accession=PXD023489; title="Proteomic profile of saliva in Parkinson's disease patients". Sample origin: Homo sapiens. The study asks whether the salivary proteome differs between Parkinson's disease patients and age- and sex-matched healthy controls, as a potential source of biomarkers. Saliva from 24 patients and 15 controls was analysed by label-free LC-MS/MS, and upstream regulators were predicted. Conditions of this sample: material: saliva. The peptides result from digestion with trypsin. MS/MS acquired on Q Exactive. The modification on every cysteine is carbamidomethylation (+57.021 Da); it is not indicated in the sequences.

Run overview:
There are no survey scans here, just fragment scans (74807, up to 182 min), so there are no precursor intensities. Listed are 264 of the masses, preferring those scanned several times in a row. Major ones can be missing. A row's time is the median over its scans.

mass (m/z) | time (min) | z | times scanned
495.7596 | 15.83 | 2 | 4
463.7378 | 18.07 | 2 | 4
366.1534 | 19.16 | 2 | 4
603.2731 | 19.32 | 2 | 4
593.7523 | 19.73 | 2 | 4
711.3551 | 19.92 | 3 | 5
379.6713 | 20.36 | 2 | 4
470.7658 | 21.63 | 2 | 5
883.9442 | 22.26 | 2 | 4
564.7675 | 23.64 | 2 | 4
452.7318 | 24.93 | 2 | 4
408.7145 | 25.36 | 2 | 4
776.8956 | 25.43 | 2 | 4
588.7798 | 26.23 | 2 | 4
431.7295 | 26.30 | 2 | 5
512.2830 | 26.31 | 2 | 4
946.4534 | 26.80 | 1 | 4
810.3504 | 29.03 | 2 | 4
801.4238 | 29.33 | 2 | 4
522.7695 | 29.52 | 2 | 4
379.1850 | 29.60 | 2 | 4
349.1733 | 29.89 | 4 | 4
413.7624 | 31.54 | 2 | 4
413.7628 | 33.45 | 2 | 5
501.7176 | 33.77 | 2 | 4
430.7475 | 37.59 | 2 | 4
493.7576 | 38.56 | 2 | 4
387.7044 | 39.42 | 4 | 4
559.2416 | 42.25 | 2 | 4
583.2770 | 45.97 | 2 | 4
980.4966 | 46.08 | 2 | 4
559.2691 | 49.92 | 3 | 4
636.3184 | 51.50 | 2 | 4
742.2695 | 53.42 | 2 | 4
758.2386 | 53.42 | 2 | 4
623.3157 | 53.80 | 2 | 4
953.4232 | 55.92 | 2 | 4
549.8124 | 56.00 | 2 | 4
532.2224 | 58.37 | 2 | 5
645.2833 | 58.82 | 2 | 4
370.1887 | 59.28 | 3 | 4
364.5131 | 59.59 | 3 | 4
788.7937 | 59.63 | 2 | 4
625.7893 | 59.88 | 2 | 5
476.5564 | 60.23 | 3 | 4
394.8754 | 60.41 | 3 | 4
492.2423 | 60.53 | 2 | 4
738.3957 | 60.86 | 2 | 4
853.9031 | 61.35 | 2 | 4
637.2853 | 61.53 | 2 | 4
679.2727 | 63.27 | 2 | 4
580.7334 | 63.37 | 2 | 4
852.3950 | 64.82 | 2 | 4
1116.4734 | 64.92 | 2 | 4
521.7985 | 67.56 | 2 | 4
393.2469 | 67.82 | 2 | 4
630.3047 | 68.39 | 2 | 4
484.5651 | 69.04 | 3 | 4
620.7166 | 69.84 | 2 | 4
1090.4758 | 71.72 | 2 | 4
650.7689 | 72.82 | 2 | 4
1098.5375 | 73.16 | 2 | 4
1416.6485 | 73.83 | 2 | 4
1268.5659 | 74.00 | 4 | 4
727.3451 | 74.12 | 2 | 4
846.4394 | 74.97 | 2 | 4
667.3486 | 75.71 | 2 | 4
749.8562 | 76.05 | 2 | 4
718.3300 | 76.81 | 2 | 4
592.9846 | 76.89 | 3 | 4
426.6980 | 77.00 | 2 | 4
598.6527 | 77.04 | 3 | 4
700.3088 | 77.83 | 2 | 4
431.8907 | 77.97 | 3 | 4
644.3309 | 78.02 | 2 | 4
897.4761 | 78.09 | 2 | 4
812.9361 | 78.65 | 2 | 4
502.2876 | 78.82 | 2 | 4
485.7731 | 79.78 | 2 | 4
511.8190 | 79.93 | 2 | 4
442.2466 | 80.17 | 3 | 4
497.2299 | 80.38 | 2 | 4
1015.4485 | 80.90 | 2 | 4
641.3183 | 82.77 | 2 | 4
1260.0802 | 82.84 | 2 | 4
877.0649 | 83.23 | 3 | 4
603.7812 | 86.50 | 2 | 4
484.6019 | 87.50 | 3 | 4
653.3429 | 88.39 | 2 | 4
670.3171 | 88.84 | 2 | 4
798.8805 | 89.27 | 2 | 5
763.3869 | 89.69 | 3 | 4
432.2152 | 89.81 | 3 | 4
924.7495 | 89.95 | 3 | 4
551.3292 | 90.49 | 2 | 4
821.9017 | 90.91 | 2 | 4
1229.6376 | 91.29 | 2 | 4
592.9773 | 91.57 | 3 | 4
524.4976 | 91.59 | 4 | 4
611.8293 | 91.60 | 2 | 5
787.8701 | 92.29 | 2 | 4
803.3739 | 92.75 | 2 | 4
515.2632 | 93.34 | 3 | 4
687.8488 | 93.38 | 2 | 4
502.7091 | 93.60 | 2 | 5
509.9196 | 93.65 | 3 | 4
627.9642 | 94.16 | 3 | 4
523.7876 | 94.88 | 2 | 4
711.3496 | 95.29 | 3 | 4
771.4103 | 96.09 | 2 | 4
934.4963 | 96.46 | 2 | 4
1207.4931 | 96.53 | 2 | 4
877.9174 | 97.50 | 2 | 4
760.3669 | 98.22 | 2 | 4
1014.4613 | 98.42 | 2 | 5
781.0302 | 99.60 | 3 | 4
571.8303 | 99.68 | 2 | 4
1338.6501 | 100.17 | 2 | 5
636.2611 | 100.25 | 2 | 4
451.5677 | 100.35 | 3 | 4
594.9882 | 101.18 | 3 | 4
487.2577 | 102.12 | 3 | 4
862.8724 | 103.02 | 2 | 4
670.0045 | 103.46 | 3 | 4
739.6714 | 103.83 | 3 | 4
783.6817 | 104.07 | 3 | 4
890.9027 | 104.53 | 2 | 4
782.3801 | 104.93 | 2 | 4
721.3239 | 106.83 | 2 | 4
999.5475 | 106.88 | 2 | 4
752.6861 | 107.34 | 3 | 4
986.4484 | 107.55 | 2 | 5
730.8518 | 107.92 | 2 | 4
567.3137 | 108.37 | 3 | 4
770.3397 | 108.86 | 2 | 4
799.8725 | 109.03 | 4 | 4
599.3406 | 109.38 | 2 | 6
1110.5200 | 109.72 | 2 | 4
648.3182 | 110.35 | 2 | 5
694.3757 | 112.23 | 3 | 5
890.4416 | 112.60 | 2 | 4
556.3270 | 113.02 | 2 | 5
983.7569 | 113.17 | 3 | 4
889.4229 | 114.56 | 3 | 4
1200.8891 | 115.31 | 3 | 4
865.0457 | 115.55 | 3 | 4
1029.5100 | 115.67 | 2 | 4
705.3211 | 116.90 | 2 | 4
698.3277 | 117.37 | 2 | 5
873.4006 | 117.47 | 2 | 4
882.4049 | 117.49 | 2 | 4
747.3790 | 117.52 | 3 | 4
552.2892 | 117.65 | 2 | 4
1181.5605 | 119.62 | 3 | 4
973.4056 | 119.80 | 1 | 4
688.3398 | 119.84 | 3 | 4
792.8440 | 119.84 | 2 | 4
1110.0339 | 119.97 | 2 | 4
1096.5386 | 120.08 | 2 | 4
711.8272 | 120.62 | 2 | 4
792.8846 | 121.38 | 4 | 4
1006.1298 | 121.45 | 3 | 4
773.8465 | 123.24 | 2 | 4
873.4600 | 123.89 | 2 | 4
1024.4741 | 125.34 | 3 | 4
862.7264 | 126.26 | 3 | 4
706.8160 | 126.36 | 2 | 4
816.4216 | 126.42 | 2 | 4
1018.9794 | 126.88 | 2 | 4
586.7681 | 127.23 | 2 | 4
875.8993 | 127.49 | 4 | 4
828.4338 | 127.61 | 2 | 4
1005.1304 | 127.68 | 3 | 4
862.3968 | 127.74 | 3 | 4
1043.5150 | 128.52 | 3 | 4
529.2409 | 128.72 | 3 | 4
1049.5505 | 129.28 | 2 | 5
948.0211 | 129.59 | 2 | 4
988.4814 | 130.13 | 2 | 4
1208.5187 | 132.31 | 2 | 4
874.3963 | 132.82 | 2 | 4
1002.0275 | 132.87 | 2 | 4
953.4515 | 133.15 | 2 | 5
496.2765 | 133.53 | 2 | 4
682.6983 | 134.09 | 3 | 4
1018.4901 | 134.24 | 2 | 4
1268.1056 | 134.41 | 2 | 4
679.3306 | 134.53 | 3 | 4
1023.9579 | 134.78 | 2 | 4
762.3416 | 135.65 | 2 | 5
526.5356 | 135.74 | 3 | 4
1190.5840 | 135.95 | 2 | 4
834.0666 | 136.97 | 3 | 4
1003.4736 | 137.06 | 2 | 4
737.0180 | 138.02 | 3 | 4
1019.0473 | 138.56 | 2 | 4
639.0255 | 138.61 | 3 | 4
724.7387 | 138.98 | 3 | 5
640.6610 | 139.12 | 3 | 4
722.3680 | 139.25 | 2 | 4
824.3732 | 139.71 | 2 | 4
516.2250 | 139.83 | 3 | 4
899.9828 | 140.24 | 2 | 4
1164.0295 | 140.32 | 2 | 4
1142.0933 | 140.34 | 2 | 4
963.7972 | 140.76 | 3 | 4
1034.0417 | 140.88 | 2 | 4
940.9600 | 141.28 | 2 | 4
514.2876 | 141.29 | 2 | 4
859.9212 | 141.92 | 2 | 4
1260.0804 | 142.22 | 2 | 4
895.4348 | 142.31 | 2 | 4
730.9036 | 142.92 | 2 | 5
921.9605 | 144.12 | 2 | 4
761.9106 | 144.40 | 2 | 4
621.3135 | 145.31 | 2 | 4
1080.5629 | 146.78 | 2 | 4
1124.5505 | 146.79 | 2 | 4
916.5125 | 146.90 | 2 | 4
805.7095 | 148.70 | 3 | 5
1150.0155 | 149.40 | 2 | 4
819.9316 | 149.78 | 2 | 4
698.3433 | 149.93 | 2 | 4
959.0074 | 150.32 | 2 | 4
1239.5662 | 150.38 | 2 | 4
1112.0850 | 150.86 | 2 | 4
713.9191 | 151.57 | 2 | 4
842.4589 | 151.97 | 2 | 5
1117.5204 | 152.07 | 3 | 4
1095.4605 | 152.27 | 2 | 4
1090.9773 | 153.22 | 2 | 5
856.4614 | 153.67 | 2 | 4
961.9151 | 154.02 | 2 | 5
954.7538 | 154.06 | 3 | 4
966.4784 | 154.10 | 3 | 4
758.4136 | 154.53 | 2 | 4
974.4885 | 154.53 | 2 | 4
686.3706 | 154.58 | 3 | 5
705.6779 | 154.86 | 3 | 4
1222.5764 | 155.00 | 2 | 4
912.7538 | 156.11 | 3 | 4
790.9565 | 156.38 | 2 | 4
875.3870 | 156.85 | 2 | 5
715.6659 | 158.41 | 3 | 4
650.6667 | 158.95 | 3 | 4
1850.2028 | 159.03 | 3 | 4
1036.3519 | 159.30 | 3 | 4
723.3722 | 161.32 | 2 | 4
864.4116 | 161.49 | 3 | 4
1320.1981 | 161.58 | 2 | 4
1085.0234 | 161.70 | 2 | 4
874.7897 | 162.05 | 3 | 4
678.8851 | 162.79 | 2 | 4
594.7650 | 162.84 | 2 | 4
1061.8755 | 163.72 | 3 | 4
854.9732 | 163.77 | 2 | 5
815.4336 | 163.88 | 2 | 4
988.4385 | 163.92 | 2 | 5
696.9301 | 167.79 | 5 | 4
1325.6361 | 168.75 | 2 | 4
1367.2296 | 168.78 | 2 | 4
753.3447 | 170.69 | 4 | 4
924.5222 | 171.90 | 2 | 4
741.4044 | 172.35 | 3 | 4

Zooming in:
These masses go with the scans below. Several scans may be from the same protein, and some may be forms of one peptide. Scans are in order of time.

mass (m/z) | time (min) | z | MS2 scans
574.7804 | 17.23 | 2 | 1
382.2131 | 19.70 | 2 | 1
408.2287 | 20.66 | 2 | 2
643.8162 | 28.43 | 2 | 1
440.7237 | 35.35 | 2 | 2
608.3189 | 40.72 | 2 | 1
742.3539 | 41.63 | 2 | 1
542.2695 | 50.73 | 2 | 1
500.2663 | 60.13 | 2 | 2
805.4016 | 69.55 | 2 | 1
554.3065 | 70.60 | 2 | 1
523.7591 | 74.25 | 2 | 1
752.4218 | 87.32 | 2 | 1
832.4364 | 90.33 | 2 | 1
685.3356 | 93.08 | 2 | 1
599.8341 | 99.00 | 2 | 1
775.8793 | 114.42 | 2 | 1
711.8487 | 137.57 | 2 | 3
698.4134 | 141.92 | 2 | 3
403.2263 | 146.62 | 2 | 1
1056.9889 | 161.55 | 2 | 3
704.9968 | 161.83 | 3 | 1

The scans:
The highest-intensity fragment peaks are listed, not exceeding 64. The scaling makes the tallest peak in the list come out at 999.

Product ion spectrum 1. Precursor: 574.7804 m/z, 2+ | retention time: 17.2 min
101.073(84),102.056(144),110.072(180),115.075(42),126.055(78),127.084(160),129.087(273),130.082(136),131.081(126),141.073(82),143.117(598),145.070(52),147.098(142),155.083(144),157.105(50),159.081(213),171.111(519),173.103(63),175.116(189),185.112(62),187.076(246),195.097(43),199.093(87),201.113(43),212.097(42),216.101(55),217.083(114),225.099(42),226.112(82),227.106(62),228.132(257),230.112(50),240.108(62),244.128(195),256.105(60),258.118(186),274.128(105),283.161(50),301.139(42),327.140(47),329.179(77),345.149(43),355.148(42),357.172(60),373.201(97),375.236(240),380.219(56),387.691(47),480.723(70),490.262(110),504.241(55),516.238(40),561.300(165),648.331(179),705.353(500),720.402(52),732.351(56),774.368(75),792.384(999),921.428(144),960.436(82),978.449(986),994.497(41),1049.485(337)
What it could be:
1) VAGESGSADTVR (prob. 99%)
From: Catalase (CAT, P04040)
Interpreted peaks: 175.116 [y1 +R]; 375.236 [y3 +TV]; 490.262 [y4 +D]; 561.300 [y5 +A]; 648.331 [y6 +S]; 705.353 [y7 +G]; 792.384 [y8 +S]; 921.428 [y9 +E]; 978.449 [y10 +G]; 1049.485 [y11 +A]; 171.111 [b2 +VA]; 228.132 [b3 +G]; 774.368 [y8-H2O]; 387.691 [y8-H2O 2+]; 960.436 [y10-H2O]; 480.723 [y10-H2O 2+]; 516.238 [y11-H2O 2+]; 143.117 [a2]; 217.083 [int(ES)]; 102.056 [Imm-E]

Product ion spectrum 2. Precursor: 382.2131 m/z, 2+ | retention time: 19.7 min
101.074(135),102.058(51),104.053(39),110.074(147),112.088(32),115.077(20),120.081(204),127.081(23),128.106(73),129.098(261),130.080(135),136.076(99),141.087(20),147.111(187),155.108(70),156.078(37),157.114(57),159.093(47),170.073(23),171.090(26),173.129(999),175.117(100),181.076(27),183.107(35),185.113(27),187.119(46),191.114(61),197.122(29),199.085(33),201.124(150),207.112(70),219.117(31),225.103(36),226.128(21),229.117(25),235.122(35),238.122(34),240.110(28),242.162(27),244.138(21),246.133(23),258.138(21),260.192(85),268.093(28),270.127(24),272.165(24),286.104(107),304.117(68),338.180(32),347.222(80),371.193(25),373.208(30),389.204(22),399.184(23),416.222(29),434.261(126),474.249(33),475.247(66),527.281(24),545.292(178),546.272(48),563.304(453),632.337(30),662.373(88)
What it could be:
1) TVESSLK (prob. 99%)
From: Keratin, type II cytoskeletal 78 (KRT78, Q8N1N4) (or a close relative)
Interpreted peaks: 147.111 [y1 +K]; 434.261 [y4 +SSL]; 563.304 [y5 +E]; 662.373 [y6 +V]; 201.124 [b2 +TV]; 545.292 [y5-H2O]; 546.272 [y5-NH3]; 399.184 [b4-H2O]; 173.129 [a2]; 373.208 [p-H2O 2+]; 229.117 [int(VE)]; 286.104 [int(ESS-H2O)]; 304.117 [int(ESS)]

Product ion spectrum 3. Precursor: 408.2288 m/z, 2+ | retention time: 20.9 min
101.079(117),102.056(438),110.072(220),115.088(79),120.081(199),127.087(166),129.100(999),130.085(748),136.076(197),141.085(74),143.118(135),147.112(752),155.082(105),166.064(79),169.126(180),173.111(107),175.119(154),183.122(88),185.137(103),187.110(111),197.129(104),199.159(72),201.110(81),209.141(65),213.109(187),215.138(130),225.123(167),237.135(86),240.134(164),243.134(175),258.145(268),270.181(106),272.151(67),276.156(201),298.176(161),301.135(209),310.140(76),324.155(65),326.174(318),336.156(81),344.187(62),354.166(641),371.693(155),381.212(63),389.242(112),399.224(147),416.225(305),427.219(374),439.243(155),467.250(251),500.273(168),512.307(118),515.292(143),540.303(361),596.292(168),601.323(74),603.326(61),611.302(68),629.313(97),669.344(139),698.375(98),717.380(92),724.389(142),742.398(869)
What it could be:
1) TVPEIEK (prob. 95%)
From: General transcription and DNA repair factor IIH helicase subunit XPD (ERCC2, P18074)
Interpreted peaks: 147.112 [y1 +K]; 276.156 [y2 +E]; 389.242 [y3 +I]; 298.176 [b3 +TVP]; 427.219 [b4 +E]; 540.303 [b5 +I]; 669.344 [b6 +E]; 130.085 [y1-NH3]; 258.145 [y2-H2O]; 500.273 [y4-H2O]; 270.181 [a3]; 512.307 [a5]; 399.224 [p-H2O 2+]; 326.174 [int(VPE)]; 102.056 [Imm-E]

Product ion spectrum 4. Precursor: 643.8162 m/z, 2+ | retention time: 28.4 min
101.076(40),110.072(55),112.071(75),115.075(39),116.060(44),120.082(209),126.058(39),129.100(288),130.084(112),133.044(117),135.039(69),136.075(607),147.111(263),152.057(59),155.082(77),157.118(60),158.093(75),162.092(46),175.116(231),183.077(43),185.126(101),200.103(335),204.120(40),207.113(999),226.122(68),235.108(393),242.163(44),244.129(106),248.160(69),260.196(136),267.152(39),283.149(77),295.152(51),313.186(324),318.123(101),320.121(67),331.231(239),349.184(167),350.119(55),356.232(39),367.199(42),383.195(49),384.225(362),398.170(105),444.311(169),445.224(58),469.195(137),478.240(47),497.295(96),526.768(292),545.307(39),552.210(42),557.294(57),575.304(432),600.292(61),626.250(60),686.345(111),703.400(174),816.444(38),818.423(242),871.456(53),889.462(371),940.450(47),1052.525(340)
What it could be:
1) SFYADKPETTK (prob. 99%)
From: Alpha-1-acid glycoprotein 2 (ORM2, P19652)
Interpreted peaks: 147.111 [y1 +K]; 248.160 [y2 +T]; 575.304 [y5 +PET]; 703.400 [y6 +K]; 818.423 [y7 +D]; 889.462 [y8 +A]; 1052.525 [y9 +Y]; 526.768 [y9 2+]; 600.292 [y10 2+ +F]; 235.108 [b2 +SF]; 398.170 [b3 +Y]; 130.084 [y1-NH3]; 557.294 [y5-H2O]; 871.456 [y8-H2O]; 207.113 [a2]; 244.129 [int(DK)]; 120.082 [Imm-F]; 136.075 [Imm-Y]

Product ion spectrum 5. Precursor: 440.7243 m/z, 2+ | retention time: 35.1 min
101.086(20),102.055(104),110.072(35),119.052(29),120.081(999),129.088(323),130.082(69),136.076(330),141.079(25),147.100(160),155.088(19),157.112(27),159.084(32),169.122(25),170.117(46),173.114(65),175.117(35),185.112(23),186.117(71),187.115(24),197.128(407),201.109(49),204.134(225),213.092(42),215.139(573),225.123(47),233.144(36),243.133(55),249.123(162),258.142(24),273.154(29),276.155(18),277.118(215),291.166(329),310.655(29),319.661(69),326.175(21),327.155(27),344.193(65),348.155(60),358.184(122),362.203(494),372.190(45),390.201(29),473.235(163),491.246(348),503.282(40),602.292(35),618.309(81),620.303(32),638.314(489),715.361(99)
What it could be:
1) LEFTEKN (prob. 35%)
From: Calicin (CCIN, Q13939), if the peptide is right
Interpreted peaks: 638.314 [y5]; 319.661 [y5 2+]; 243.133 [b2 +LE]; 390.201 [b3 +F]; 491.246 [b4 +T]; 310.655 [y5-H2O 2+]; 225.123 [b2-H2O]; 372.190 [b3-H2O]; 473.235 [b4-H2O]; 215.139 [a2]; 362.203 [a3]; 249.123 [int(FT)]; 258.142 [int(EK)]; 277.118 [int(EF)]; 102.055 [Imm-E]; 120.081 [Imm-F]

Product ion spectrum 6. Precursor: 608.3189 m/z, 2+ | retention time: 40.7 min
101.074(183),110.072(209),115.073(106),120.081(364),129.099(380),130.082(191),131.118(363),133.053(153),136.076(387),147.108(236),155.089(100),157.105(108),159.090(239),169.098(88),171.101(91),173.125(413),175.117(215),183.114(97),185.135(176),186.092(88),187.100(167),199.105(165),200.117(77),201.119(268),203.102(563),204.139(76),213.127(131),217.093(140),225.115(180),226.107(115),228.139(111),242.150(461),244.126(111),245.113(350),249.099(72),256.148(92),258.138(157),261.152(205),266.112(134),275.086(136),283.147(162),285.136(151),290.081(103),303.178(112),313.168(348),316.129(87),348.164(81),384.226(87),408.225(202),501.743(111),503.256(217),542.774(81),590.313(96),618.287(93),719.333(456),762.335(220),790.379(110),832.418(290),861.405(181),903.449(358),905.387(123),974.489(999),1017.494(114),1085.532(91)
What it could be:
1) LQAAITDAEQR (prob. 99%)
From: Keratin, type II cytoskeletal 78 (KRT78, Q8N1N4) (or a close relative)
Interpreted peaks: 175.117 [y1 +R]; 303.178 [y2 +Q]; 503.256 [y4 +AE]; 618.287 [y5 +D]; 719.333 [y6 +T]; 832.418 [y7 +I]; 903.449 [y8 +A]; 974.489 [y9 +A]; 242.150 [b2 +LQ]; 384.226 [b4 +AA]; 1085.532 [y10-NH3]; 542.774 [y10-H2O 2+]

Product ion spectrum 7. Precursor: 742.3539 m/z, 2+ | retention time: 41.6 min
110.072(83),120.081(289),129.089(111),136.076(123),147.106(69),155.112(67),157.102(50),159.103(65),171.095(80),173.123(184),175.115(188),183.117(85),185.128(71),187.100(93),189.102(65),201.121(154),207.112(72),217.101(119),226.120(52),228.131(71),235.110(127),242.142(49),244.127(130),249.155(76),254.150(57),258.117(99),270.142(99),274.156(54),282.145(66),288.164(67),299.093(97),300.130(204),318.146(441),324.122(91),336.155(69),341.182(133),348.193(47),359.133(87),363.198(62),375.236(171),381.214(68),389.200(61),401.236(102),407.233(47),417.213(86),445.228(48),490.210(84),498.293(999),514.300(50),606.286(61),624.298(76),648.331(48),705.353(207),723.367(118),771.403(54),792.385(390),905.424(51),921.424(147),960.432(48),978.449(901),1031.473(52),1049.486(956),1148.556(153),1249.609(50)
Against scan 1, the neutral mass is about 335.15 Da heavier. Recurring here: scan 1's y3, y6, y7, y8, y9, y10 and y11.
What it could be:
1) FSTVAGESGSADTVR (prob. 99%)
From: Catalase (CAT, P04040)
Interpreted peaks: 375.236 [y3 +TVR]; 648.331 [y6 +SAD]; 705.353 [y7 +G]; 792.385 [y8 +S]; 921.424 [y9 +E]; 978.449 [y10 +G]; 1049.486 [y11 +A]; 1148.556 [y12 +V]; 1249.609 [y13 +T]; 235.110 [b2 +FS]; 336.155 [b3 +T]; 960.432 [y10-H2O]; 1031.473 [y11-H2O]; 318.146 [b3-H2O]; 417.213 [b4-H2O]; 207.112 [a2]; 120.081 [Imm-F]

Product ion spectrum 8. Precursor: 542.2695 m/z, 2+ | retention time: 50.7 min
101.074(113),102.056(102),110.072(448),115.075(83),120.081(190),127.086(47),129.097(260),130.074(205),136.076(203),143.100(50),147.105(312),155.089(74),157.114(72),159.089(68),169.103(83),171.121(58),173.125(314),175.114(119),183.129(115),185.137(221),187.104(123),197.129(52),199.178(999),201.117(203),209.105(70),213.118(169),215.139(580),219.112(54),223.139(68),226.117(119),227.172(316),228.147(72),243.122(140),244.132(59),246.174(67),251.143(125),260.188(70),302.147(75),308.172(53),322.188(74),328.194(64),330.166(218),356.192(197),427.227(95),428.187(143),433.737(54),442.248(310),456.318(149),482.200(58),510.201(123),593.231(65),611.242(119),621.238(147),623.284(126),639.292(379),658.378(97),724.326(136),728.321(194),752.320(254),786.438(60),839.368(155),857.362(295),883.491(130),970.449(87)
What it could be:
1) LLEGEDAHLS (prob. 99%)
From: Keratin, type I cytoskeletal 14 (KRT14, P02533) (or a close relative)
Interpreted peaks: 356.192 [y3 +HLS]; 427.227 [y4 +A]; 728.321 [y7 +GED]; 857.362 [y8 +E]; 970.449 [y9 +L]; 227.172 [b2 +LL]; 639.292 [b6-H2O]; 199.178 [a2]; 322.188 [int(AHL)]; 102.056 [Imm-E]; 110.072 [Imm-H]

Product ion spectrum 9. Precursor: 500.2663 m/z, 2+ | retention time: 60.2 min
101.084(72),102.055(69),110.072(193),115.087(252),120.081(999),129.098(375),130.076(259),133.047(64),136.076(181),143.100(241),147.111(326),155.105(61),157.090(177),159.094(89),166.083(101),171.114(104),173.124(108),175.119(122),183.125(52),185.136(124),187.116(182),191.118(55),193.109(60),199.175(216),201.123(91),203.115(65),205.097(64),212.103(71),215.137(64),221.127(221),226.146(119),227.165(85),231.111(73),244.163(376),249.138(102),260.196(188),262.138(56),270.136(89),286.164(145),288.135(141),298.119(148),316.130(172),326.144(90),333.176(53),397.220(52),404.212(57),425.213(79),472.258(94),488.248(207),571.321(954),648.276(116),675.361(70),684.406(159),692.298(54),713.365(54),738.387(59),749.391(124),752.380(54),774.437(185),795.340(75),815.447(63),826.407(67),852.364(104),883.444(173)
What it could be: not identified

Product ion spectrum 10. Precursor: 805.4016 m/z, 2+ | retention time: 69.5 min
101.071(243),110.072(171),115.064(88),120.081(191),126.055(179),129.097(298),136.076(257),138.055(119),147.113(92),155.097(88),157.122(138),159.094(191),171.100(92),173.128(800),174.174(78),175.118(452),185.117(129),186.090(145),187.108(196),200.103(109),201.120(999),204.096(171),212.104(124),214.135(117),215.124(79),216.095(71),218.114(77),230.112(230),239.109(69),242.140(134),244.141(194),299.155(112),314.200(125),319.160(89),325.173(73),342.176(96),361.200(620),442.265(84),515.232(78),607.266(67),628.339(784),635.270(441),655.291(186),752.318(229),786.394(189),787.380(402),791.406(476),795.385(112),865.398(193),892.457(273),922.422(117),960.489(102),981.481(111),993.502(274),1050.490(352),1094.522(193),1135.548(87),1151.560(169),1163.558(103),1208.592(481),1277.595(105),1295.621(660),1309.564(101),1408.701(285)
What it could be:
1) HLNEEELGQLQTQA (prob. 75%)
From: Keratin, type II cytoskeletal 78 (KRT78, Q8N1N4) (or a close relative), if the peptide is right
Interpreted peaks: 218.114 [y2 +QA]; 319.160 [y3 +T]; 752.318 [b6]; 865.398 [b7 +L]; 922.422 [b8 +G]; 1050.490 [b9 +Q]; 1163.558 [b10 +L]; 200.103 [y2-H2O]; 101.071 [Imm-Q]; 110.072 [Imm-H]

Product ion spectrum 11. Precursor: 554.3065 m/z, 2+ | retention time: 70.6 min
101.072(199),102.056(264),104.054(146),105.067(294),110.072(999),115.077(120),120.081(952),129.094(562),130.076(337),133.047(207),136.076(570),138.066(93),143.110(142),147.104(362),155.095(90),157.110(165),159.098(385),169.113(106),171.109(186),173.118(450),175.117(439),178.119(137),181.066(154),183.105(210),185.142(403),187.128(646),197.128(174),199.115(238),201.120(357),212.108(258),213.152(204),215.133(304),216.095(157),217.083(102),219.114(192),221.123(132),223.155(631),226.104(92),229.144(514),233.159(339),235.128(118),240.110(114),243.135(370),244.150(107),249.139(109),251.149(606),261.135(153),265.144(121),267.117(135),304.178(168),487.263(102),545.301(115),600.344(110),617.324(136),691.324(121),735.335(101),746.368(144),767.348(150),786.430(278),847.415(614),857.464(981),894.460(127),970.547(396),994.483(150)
What it could be:
1) HLAWINTPR (prob. 99%)
From: Peroxiredoxin-2 (PRDX2, P32119) (or a close relative)
Interpreted peaks: 175.117 [y1 +R]; 487.263 [y4 +NTP]; 600.344 [y5 +I]; 786.430 [y6 +W]; 857.464 [y7 +A]; 970.547 [y8 +L]; 251.149 [b2 +HL]; 157.110 [y1-H2O]; 235.128 [y4-H2O 2+]; 304.178 [b3-H2O]; 223.155 [a2]; 545.301 [p-H2O 2+]; 110.072 [Imm-H]

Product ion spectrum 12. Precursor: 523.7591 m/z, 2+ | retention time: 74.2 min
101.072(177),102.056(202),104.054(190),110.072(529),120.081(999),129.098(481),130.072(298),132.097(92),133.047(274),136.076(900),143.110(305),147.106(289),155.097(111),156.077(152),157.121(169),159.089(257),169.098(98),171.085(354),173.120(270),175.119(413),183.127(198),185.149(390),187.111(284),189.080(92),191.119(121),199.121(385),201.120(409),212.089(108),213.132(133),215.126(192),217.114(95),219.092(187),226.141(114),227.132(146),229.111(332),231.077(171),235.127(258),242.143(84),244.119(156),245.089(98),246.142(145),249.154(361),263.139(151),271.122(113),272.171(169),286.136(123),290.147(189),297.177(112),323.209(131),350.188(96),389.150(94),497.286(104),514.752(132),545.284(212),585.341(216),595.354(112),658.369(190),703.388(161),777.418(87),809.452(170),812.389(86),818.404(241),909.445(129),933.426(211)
What it could be:
1) LDCLCIPR (prob. 90%)
From: Alpha-1-acid glycoprotein 2 (ORM2, P19652)
Interpreted peaks: 175.119 [y1 +R]; 272.171 [y2 +P]; 545.284 [y4 +CI]; 658.369 [y5 +L]; 818.404 [y6 +C]; 933.426 [y7 +D]; 389.150 [b3 +LDC]; 201.120 [a2]; 514.752 [p-H2O 2+]

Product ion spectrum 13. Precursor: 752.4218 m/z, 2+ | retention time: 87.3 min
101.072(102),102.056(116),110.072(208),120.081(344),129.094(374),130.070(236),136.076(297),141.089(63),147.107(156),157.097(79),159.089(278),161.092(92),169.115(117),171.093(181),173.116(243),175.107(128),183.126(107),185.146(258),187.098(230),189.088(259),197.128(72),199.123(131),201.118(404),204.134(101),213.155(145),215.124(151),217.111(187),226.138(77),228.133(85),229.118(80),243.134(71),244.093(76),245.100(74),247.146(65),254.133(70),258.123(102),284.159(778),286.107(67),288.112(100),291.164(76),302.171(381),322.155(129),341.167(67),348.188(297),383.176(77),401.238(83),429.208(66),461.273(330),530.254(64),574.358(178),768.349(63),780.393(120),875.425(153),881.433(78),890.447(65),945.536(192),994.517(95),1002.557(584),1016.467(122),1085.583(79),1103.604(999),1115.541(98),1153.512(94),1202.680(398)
What it could be:
1) TSIVTGGSNIILGSGK (prob. 99%)
From: Keratin, type II cytoskeletal 78 (KRT78, Q8N1N4) (or a close relative)
Interpreted peaks: 204.134 [y2 +GK]; 291.164 [y3 +S]; 348.188 [y4 +G]; 461.273 [y5 +L]; 574.358 [y6 +I]; 945.536 [y10]; 1002.557 [y11 +G]; 1103.604 [y12 +T]; 1202.680 [y13 +V]; 189.088 [b2 +TS]; 302.171 [b3 +I]; 401.238 [b4 +V]; 1085.583 [y12-H2O]; 284.159 [b3-H2O]; 161.092 [a2]; 228.133 [int(NI)]

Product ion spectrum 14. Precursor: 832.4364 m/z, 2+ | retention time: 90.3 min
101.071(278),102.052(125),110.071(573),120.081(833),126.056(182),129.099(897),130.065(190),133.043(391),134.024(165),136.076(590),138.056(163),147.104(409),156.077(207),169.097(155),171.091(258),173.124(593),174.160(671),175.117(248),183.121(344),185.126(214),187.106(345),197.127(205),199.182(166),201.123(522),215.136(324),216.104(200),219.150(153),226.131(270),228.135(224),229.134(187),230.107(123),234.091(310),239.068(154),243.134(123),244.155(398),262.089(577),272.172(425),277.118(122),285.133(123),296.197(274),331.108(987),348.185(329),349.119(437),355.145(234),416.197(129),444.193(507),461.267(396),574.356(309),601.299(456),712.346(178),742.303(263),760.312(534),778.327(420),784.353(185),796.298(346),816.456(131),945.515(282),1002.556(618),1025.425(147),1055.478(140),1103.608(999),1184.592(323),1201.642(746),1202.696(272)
Compared with scan 13, this peptide measures about 160.03 Da heavier. The peaks in common include that scan's y4, y5, y6, y11, y12 and y13. Shifted by that mass: scan 13's b2 to 349.119 (b3 here).
What it could be:
1) CTSIVTGGSNIILGSGK (prob. 99%)
From: Keratin, type II cytoskeletal 78 (KRT78, Q8N1N4) (or a close relative)
Interpreted peaks: 348.185 [y4]; 461.267 [y5 +L]; 574.356 [y6 +I]; 1002.556 [y11]; 1103.608 [y12 +T]; 1202.696 [y13 +V]; 262.089 [b2 +CT]; 349.119 [b3 +S]; 187.106 [y2-NH3]; 331.108 [b3-H2O]; 444.193 [b4-H2O]; 133.043 [a1]; 234.091 [a2]

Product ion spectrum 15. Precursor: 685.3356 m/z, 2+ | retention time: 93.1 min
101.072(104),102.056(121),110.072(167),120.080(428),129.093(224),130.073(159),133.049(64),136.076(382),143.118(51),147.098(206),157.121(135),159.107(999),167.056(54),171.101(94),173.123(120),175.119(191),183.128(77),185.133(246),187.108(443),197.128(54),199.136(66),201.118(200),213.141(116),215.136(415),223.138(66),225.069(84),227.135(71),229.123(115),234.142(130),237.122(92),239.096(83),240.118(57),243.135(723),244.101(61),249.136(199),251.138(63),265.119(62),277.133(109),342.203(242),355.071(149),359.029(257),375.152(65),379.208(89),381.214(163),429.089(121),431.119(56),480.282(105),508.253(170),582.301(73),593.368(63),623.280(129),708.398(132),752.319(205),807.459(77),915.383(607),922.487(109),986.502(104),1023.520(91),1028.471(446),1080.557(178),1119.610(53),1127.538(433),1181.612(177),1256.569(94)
What it could be:
1) IEVLYEDEGFR (prob. 99%)
From: 26S proteasome non-ATPase regulatory subunit 1 (PSMD1, Q99460)
Interpreted peaks: 175.119 [y1 +R]; 379.208 [y3 +GF]; 508.253 [y4 +E]; 623.280 [y5 +D]; 752.319 [y6 +E]; 915.383 [y7 +Y]; 1028.471 [y8 +L]; 1127.538 [y9 +V]; 243.135 [b2 +IE]; 342.203 [b3 +V]; 102.056 [Imm-E]; 120.080 [Imm-F]; 136.076 [Imm-Y]

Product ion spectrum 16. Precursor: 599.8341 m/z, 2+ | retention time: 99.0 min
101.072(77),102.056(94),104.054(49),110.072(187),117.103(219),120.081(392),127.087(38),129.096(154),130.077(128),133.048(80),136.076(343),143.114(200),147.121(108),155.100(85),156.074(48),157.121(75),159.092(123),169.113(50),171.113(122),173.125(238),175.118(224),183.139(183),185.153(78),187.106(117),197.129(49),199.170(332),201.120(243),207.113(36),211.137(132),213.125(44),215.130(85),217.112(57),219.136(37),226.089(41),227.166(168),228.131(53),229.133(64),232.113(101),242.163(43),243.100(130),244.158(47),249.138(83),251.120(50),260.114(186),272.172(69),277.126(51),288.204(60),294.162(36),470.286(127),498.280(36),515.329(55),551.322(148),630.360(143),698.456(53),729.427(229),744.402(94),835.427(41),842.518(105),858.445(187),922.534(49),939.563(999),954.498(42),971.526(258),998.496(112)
What it could be:
1) VCPLVNEVLR (prob. 99%)
From: BPI fold-containing family A member 1 (BPIFA1, Q9NP55)
Interpreted peaks: 175.118 [y1 +R]; 288.204 [y2 +L]; 630.360 [y5 +NEV]; 729.427 [y6 +V]; 842.518 [y7 +L]; 939.563 [y8 +P]; 470.286 [y8 2+]; 922.534 [y8-NH3]; 232.113 [a2]; 102.056 [Imm-E]

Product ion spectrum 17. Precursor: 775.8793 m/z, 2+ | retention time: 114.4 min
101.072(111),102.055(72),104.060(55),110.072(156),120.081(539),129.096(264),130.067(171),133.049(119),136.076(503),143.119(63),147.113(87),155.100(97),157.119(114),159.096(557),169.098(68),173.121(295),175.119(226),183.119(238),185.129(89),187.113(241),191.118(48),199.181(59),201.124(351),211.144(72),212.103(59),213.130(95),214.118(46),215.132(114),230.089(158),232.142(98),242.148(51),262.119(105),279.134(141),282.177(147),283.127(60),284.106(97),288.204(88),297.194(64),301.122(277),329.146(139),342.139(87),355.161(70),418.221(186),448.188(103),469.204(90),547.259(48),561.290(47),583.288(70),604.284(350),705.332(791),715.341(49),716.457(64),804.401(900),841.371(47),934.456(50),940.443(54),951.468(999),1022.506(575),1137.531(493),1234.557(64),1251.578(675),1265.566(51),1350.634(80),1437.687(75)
What it could be:
1) LSVNDAFVTGEWGR (prob. 90%)
From: Peroxiredoxin-5, mitochondrial (PRDX5, P30044)
Interpreted peaks: 175.119 [y1 +R]; 232.142 [y2 +G]; 418.221 [y3 +W]; 547.259 [y4 +E]; 604.284 [y5 +G]; 705.332 [y6 +T]; 804.401 [y7 +V]; 951.468 [y8 +F]; 1022.506 [y9 +A]; 1137.531 [y10 +D]; 1251.578 [y11 +N]; 1350.634 [y12 +V]; 1437.687 [y13 +S]; 201.124 [b2 +LS]; 1234.557 [y11-NH3]; 214.118 [int(VN)]; 329.146 [int(VND)]; 102.055 [Imm-E]; 120.081 [Imm-F]

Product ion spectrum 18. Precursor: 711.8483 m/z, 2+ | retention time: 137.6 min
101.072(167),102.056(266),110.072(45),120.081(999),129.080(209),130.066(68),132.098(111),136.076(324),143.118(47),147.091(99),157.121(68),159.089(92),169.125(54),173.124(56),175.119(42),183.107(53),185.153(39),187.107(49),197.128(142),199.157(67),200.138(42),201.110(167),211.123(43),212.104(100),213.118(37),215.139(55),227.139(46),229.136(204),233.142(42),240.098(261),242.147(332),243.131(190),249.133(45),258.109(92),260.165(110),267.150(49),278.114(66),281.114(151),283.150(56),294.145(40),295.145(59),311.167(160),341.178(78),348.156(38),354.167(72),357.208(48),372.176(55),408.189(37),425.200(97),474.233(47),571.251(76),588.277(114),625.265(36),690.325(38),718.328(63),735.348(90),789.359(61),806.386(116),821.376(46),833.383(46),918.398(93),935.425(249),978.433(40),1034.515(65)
What it could be:
1) NPVNYFAEVEQI (prob. 50%)
2) NPVNYFAEVEQL (prob. 50%)
These differ only by I and L, which have the same mass.
From: Catalase (CAT, P04040)
Interpreted peaks (first sequence): 260.165 [y2 +QI]; 212.104 [b2 +NP]; 311.167 [b3 +V]; 588.277 [b5 +NY]; 735.348 [b6 +F]; 806.386 [b7 +A]; 935.425 [b8 +E]; 1034.515 [b9 +V]; 243.131 [y2-NH3]; 372.176 [y3-NH3]; 294.145 [b3-NH3]; 408.189 [b4-NH3]; 571.251 [b5-NH3]; 718.328 [b6-NH3]; 789.359 [b7-NH3]; 918.398 [b8-NH3]; 197.128 [int(PV)]; 240.098 [int(EQ-H2O)]; 258.109 [int(EQ)]; 278.114 [int(NY)]; 348.156 [int(FAE)]; 474.233 [int(PVNY)]; 101.072 [Imm-Q]; 102.056 [Imm-E]; 120.081 [Imm-F]; 136.076 [Imm-Y]

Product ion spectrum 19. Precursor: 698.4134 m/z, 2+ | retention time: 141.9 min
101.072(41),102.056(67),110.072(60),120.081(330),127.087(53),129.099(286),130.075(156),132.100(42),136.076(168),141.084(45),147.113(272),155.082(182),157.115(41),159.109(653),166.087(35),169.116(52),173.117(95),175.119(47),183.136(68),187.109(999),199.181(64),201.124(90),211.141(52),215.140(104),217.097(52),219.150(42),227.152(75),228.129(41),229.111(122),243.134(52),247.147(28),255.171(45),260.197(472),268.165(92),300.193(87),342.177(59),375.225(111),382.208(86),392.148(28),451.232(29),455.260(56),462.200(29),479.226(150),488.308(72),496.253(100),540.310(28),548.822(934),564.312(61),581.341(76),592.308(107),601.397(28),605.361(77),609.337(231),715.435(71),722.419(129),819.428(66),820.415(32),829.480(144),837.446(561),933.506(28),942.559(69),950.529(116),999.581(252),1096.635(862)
What it could be:
1) SVIPGLNNIIDIK (prob. 99%)
From: BPI fold-containing family A member 1 (BPIFA1, Q9NP55)
Interpreted peaks: 147.113 [y1 +K]; 260.197 [y2 +I]; 375.225 [y3 +D]; 488.308 [y4 +I]; 601.397 [y5 +I]; 715.435 [y6 +N]; 829.480 [y7 +N]; 942.559 [y8 +L]; 999.581 [y9 +G]; 1096.635 [y10 +P]; 548.822 [y10 2+]; 605.361 [y11 2+ +I]; 187.109 [b2 +SV]; 300.193 [b3 +I]; 540.310 [y10-NH3 2+]; 127.087 [int(PG-CO)]; 155.082 [int(PG)]; 268.165 [int(IPG)]; 342.177 [int(LNN)]; 382.208 [int(PGLN)]; 455.260 [int(LNNI)]; 496.253 [int(PGLNN)]; 609.337 [int(PGLNNI)]

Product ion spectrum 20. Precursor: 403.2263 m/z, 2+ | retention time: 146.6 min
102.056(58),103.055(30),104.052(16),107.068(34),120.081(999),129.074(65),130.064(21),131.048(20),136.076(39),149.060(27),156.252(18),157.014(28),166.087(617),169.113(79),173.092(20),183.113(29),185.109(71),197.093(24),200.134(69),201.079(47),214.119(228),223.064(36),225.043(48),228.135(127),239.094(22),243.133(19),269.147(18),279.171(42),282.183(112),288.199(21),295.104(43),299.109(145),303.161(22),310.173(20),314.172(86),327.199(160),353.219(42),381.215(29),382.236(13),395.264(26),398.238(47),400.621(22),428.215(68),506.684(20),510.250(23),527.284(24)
What it could be:
1) VNLAELF (prob. 95%)
From: Peroxiredoxin-5, mitochondrial (PRDX5, P30044)
Interpreted peaks: 166.087 [y1 +F]; 279.171 [y2 +L]; 214.119 [b2 +VN]; 398.238 [b4 +LA]; 527.284 [b5 +E]; 197.093 [b2-NH3]; 381.215 [b4-NH3]; 228.135 [int(NL)]; 243.133 [int(EL)]; 314.172 [int(LAE)]; 428.215 [int(NLAE)]; 102.056 [Imm-E]; 120.081 [Imm-F]

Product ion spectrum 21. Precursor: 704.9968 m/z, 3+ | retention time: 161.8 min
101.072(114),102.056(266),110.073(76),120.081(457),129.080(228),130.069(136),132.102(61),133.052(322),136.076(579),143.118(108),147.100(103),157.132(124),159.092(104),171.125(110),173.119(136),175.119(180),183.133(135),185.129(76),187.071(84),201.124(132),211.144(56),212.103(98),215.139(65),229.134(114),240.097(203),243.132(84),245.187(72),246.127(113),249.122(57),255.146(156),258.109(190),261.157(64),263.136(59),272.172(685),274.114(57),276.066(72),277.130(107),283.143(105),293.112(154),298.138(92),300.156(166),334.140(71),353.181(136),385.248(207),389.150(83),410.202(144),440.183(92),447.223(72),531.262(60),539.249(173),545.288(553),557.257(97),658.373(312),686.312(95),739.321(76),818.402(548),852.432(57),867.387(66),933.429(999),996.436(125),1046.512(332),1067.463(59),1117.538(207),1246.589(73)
Relative to scan 12, this peptide measures about 1066.46 Da heavier. Recurring here: scan 12's y1, y2, y4, y5, y6 and y7.
What it could be:
1) EQLGEFYEALDCLCIPR (prob. 99%)
From: Alpha-1-acid glycoprotein 2 (ORM2, P19652)
Interpreted peaks: 175.119 [y1 +R]; 272.172 [y2 +P]; 545.288 [y4 +CI]; 658.373 [y5 +L]; 818.402 [y6 +C]; 933.429 [y7 +D]; 1046.512 [y8 +L]; 1117.538 [y9 +A]; 1246.589 [y10 +E]; 258.109 [b2 +EQ]; 557.257 [b5 +LGE]; 867.387 [b7 +FY]; 996.436 [b8 +E]; 1067.463 [b9 +A]; 255.146 [y2-NH3]; 240.097 [b2-H2O]; 353.181 [b3-H2O]; 410.202 [b4-H2O]; 539.249 [b5-H2O]; 686.312 [b6-H2O]; 102.056 [a1]; 157.132 [int(AL-CO)]; 185.129 [int(AL)]; 187.071 [int(GE)]; 211.144 [int(IP)]; 276.066 [int(DC)]; 293.112 [int(YE)]; 300.156 [int(LGE)]; 334.140 [int(GEF)]; 389.150 [int(LDC)]; 440.183 [int(EFY)]; 447.223 [int(LGEF)]; 101.072 [Imm-Q]; 120.081 [Imm-F]; 136.076 [Imm-Y]

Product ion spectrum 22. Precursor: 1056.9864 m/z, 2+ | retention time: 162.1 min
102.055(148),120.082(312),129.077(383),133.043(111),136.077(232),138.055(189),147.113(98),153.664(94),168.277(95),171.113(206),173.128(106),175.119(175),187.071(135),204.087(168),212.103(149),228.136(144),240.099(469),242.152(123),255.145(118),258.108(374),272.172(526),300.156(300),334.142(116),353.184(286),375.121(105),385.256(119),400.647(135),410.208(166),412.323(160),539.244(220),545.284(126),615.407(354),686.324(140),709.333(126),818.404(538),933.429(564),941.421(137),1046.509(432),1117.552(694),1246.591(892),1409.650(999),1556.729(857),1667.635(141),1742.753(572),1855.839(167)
Same neutral mass as scan 21, in a different charge state and at about the same time. Shared peaks include scan 21's y1, y2, y4, y6, y7, y8, y9 and y10.
What it could be:
1) EQLGEFYEALDCLCIPR (prob. 99%)
From: Alpha-1-acid glycoprotein 2 (ORM2, P19652)
Interpreted peaks: 175.119 [y1 +R]; 272.172 [y2 +P]; 385.256 [y3 +I]; 545.284 [y4 +C]; 818.404 [y6 +CL]; 933.429 [y7 +D]; 1046.509 [y8 +L]; 1117.552 [y9 +A]; 1246.591 [y10 +E]; 1409.650 [y11 +Y]; 1556.729 [y12 +F]; 258.108 [b2 +EQ]; 255.145 [y2-NH3]; 240.099 [b2-H2O]; 353.184 [b3-H2O]; 410.208 [b4-H2O]; 539.244 [b5-H2O]; 686.324 [b6-H2O]; 102.055 [a1]; 171.113 [int(LG)]; 187.071 [int(GE)]; 242.152 [int(QL)]; 300.156 [int(LGE)]; 334.142 [int(GEF)]; 120.082 [Imm-F]; 133.043 [Imm-C(cam)]; 136.077 [Imm-Y]

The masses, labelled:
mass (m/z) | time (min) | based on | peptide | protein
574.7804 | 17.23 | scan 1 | VAGESGSADTVR | CAT
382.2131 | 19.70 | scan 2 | TVESSLK | KRT78 (or a close relative)
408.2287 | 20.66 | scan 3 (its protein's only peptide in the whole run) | TVPEIEK | ERCC2 (rests on one peptide)
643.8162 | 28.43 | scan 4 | SFYADKPETTK | ORM2
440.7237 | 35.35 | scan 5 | LEFTEKN (only a guess) | CCIN, if the peptide is right
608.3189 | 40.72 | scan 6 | LQAAITDAEQR | KRT78 (or a close relative)
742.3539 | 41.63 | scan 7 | FSTVAGESGSADTVR | CAT
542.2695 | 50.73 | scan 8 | LLEGEDAHLS | KRT14 (or a close relative)
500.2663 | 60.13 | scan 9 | unknown | -
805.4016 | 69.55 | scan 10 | HLNEEELGQLQTQA (uncertain) | KRT78 (or a close relative), if the peptide is right
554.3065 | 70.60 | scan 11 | HLAWINTPR | PRDX2 (or a close relative)
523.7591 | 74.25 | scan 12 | LDCLCIPR | ORM2
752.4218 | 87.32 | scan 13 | TSIVTGGSNIILGSGK | KRT78 (or a close relative)
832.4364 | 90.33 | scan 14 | CTSIVTGGSNIILGSGK | KRT78 (or a close relative)
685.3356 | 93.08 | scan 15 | IEVLYEDEGFR | PSMD1
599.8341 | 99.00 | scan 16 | VCPLVNEVLR | BPIFA1
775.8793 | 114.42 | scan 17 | LSVNDAFVTGEWGR | PRDX5
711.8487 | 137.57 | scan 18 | NPVNYFAEVEQI (I or L uncertain) | CAT
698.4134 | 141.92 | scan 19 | SVIPGLNNIIDIK | BPIFA1
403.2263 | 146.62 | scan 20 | VNLAELF | PRDX5
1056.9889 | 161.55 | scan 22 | EQLGEFYEALDCLCIPR | ORM2
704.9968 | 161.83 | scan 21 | EQLGEFYEALDCLCIPR | ORM2

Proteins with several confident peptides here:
- Scans 1, 7 and 18: 3 peptides of Catalase (CAT, P04040). These scans cover residues 113-127 and 321-332 of its 527 residues.
- Scans 2, 6, 13 and 14: 4 peptides of Keratin, type II cytoskeletal 78 (KRT78, Q8N1N4). These scans cover residues 353-363, 468-484 and 509-515 of its 520 residues. Scan 10 may belong here too.
- Scans 4, 12, 21 and 22: 3 peptides of Alpha-1-acid glycoprotein 2 (ORM2, P19652). These scans cover residues 143-170 of its 201 residues.
- Scans 16 and 19: 2 peptides of BPI fold-containing family A member 1 (BPIFA1, Q9NP55). These scans cover residues 97-109 and 223-232 of its 256 residues.
- Scans 17 and 20: 2 peptides of Peroxiredoxin-5, mitochondrial (PRDX5, P30044). These scans cover residues 76-82 and 126-139 of its 214 residues.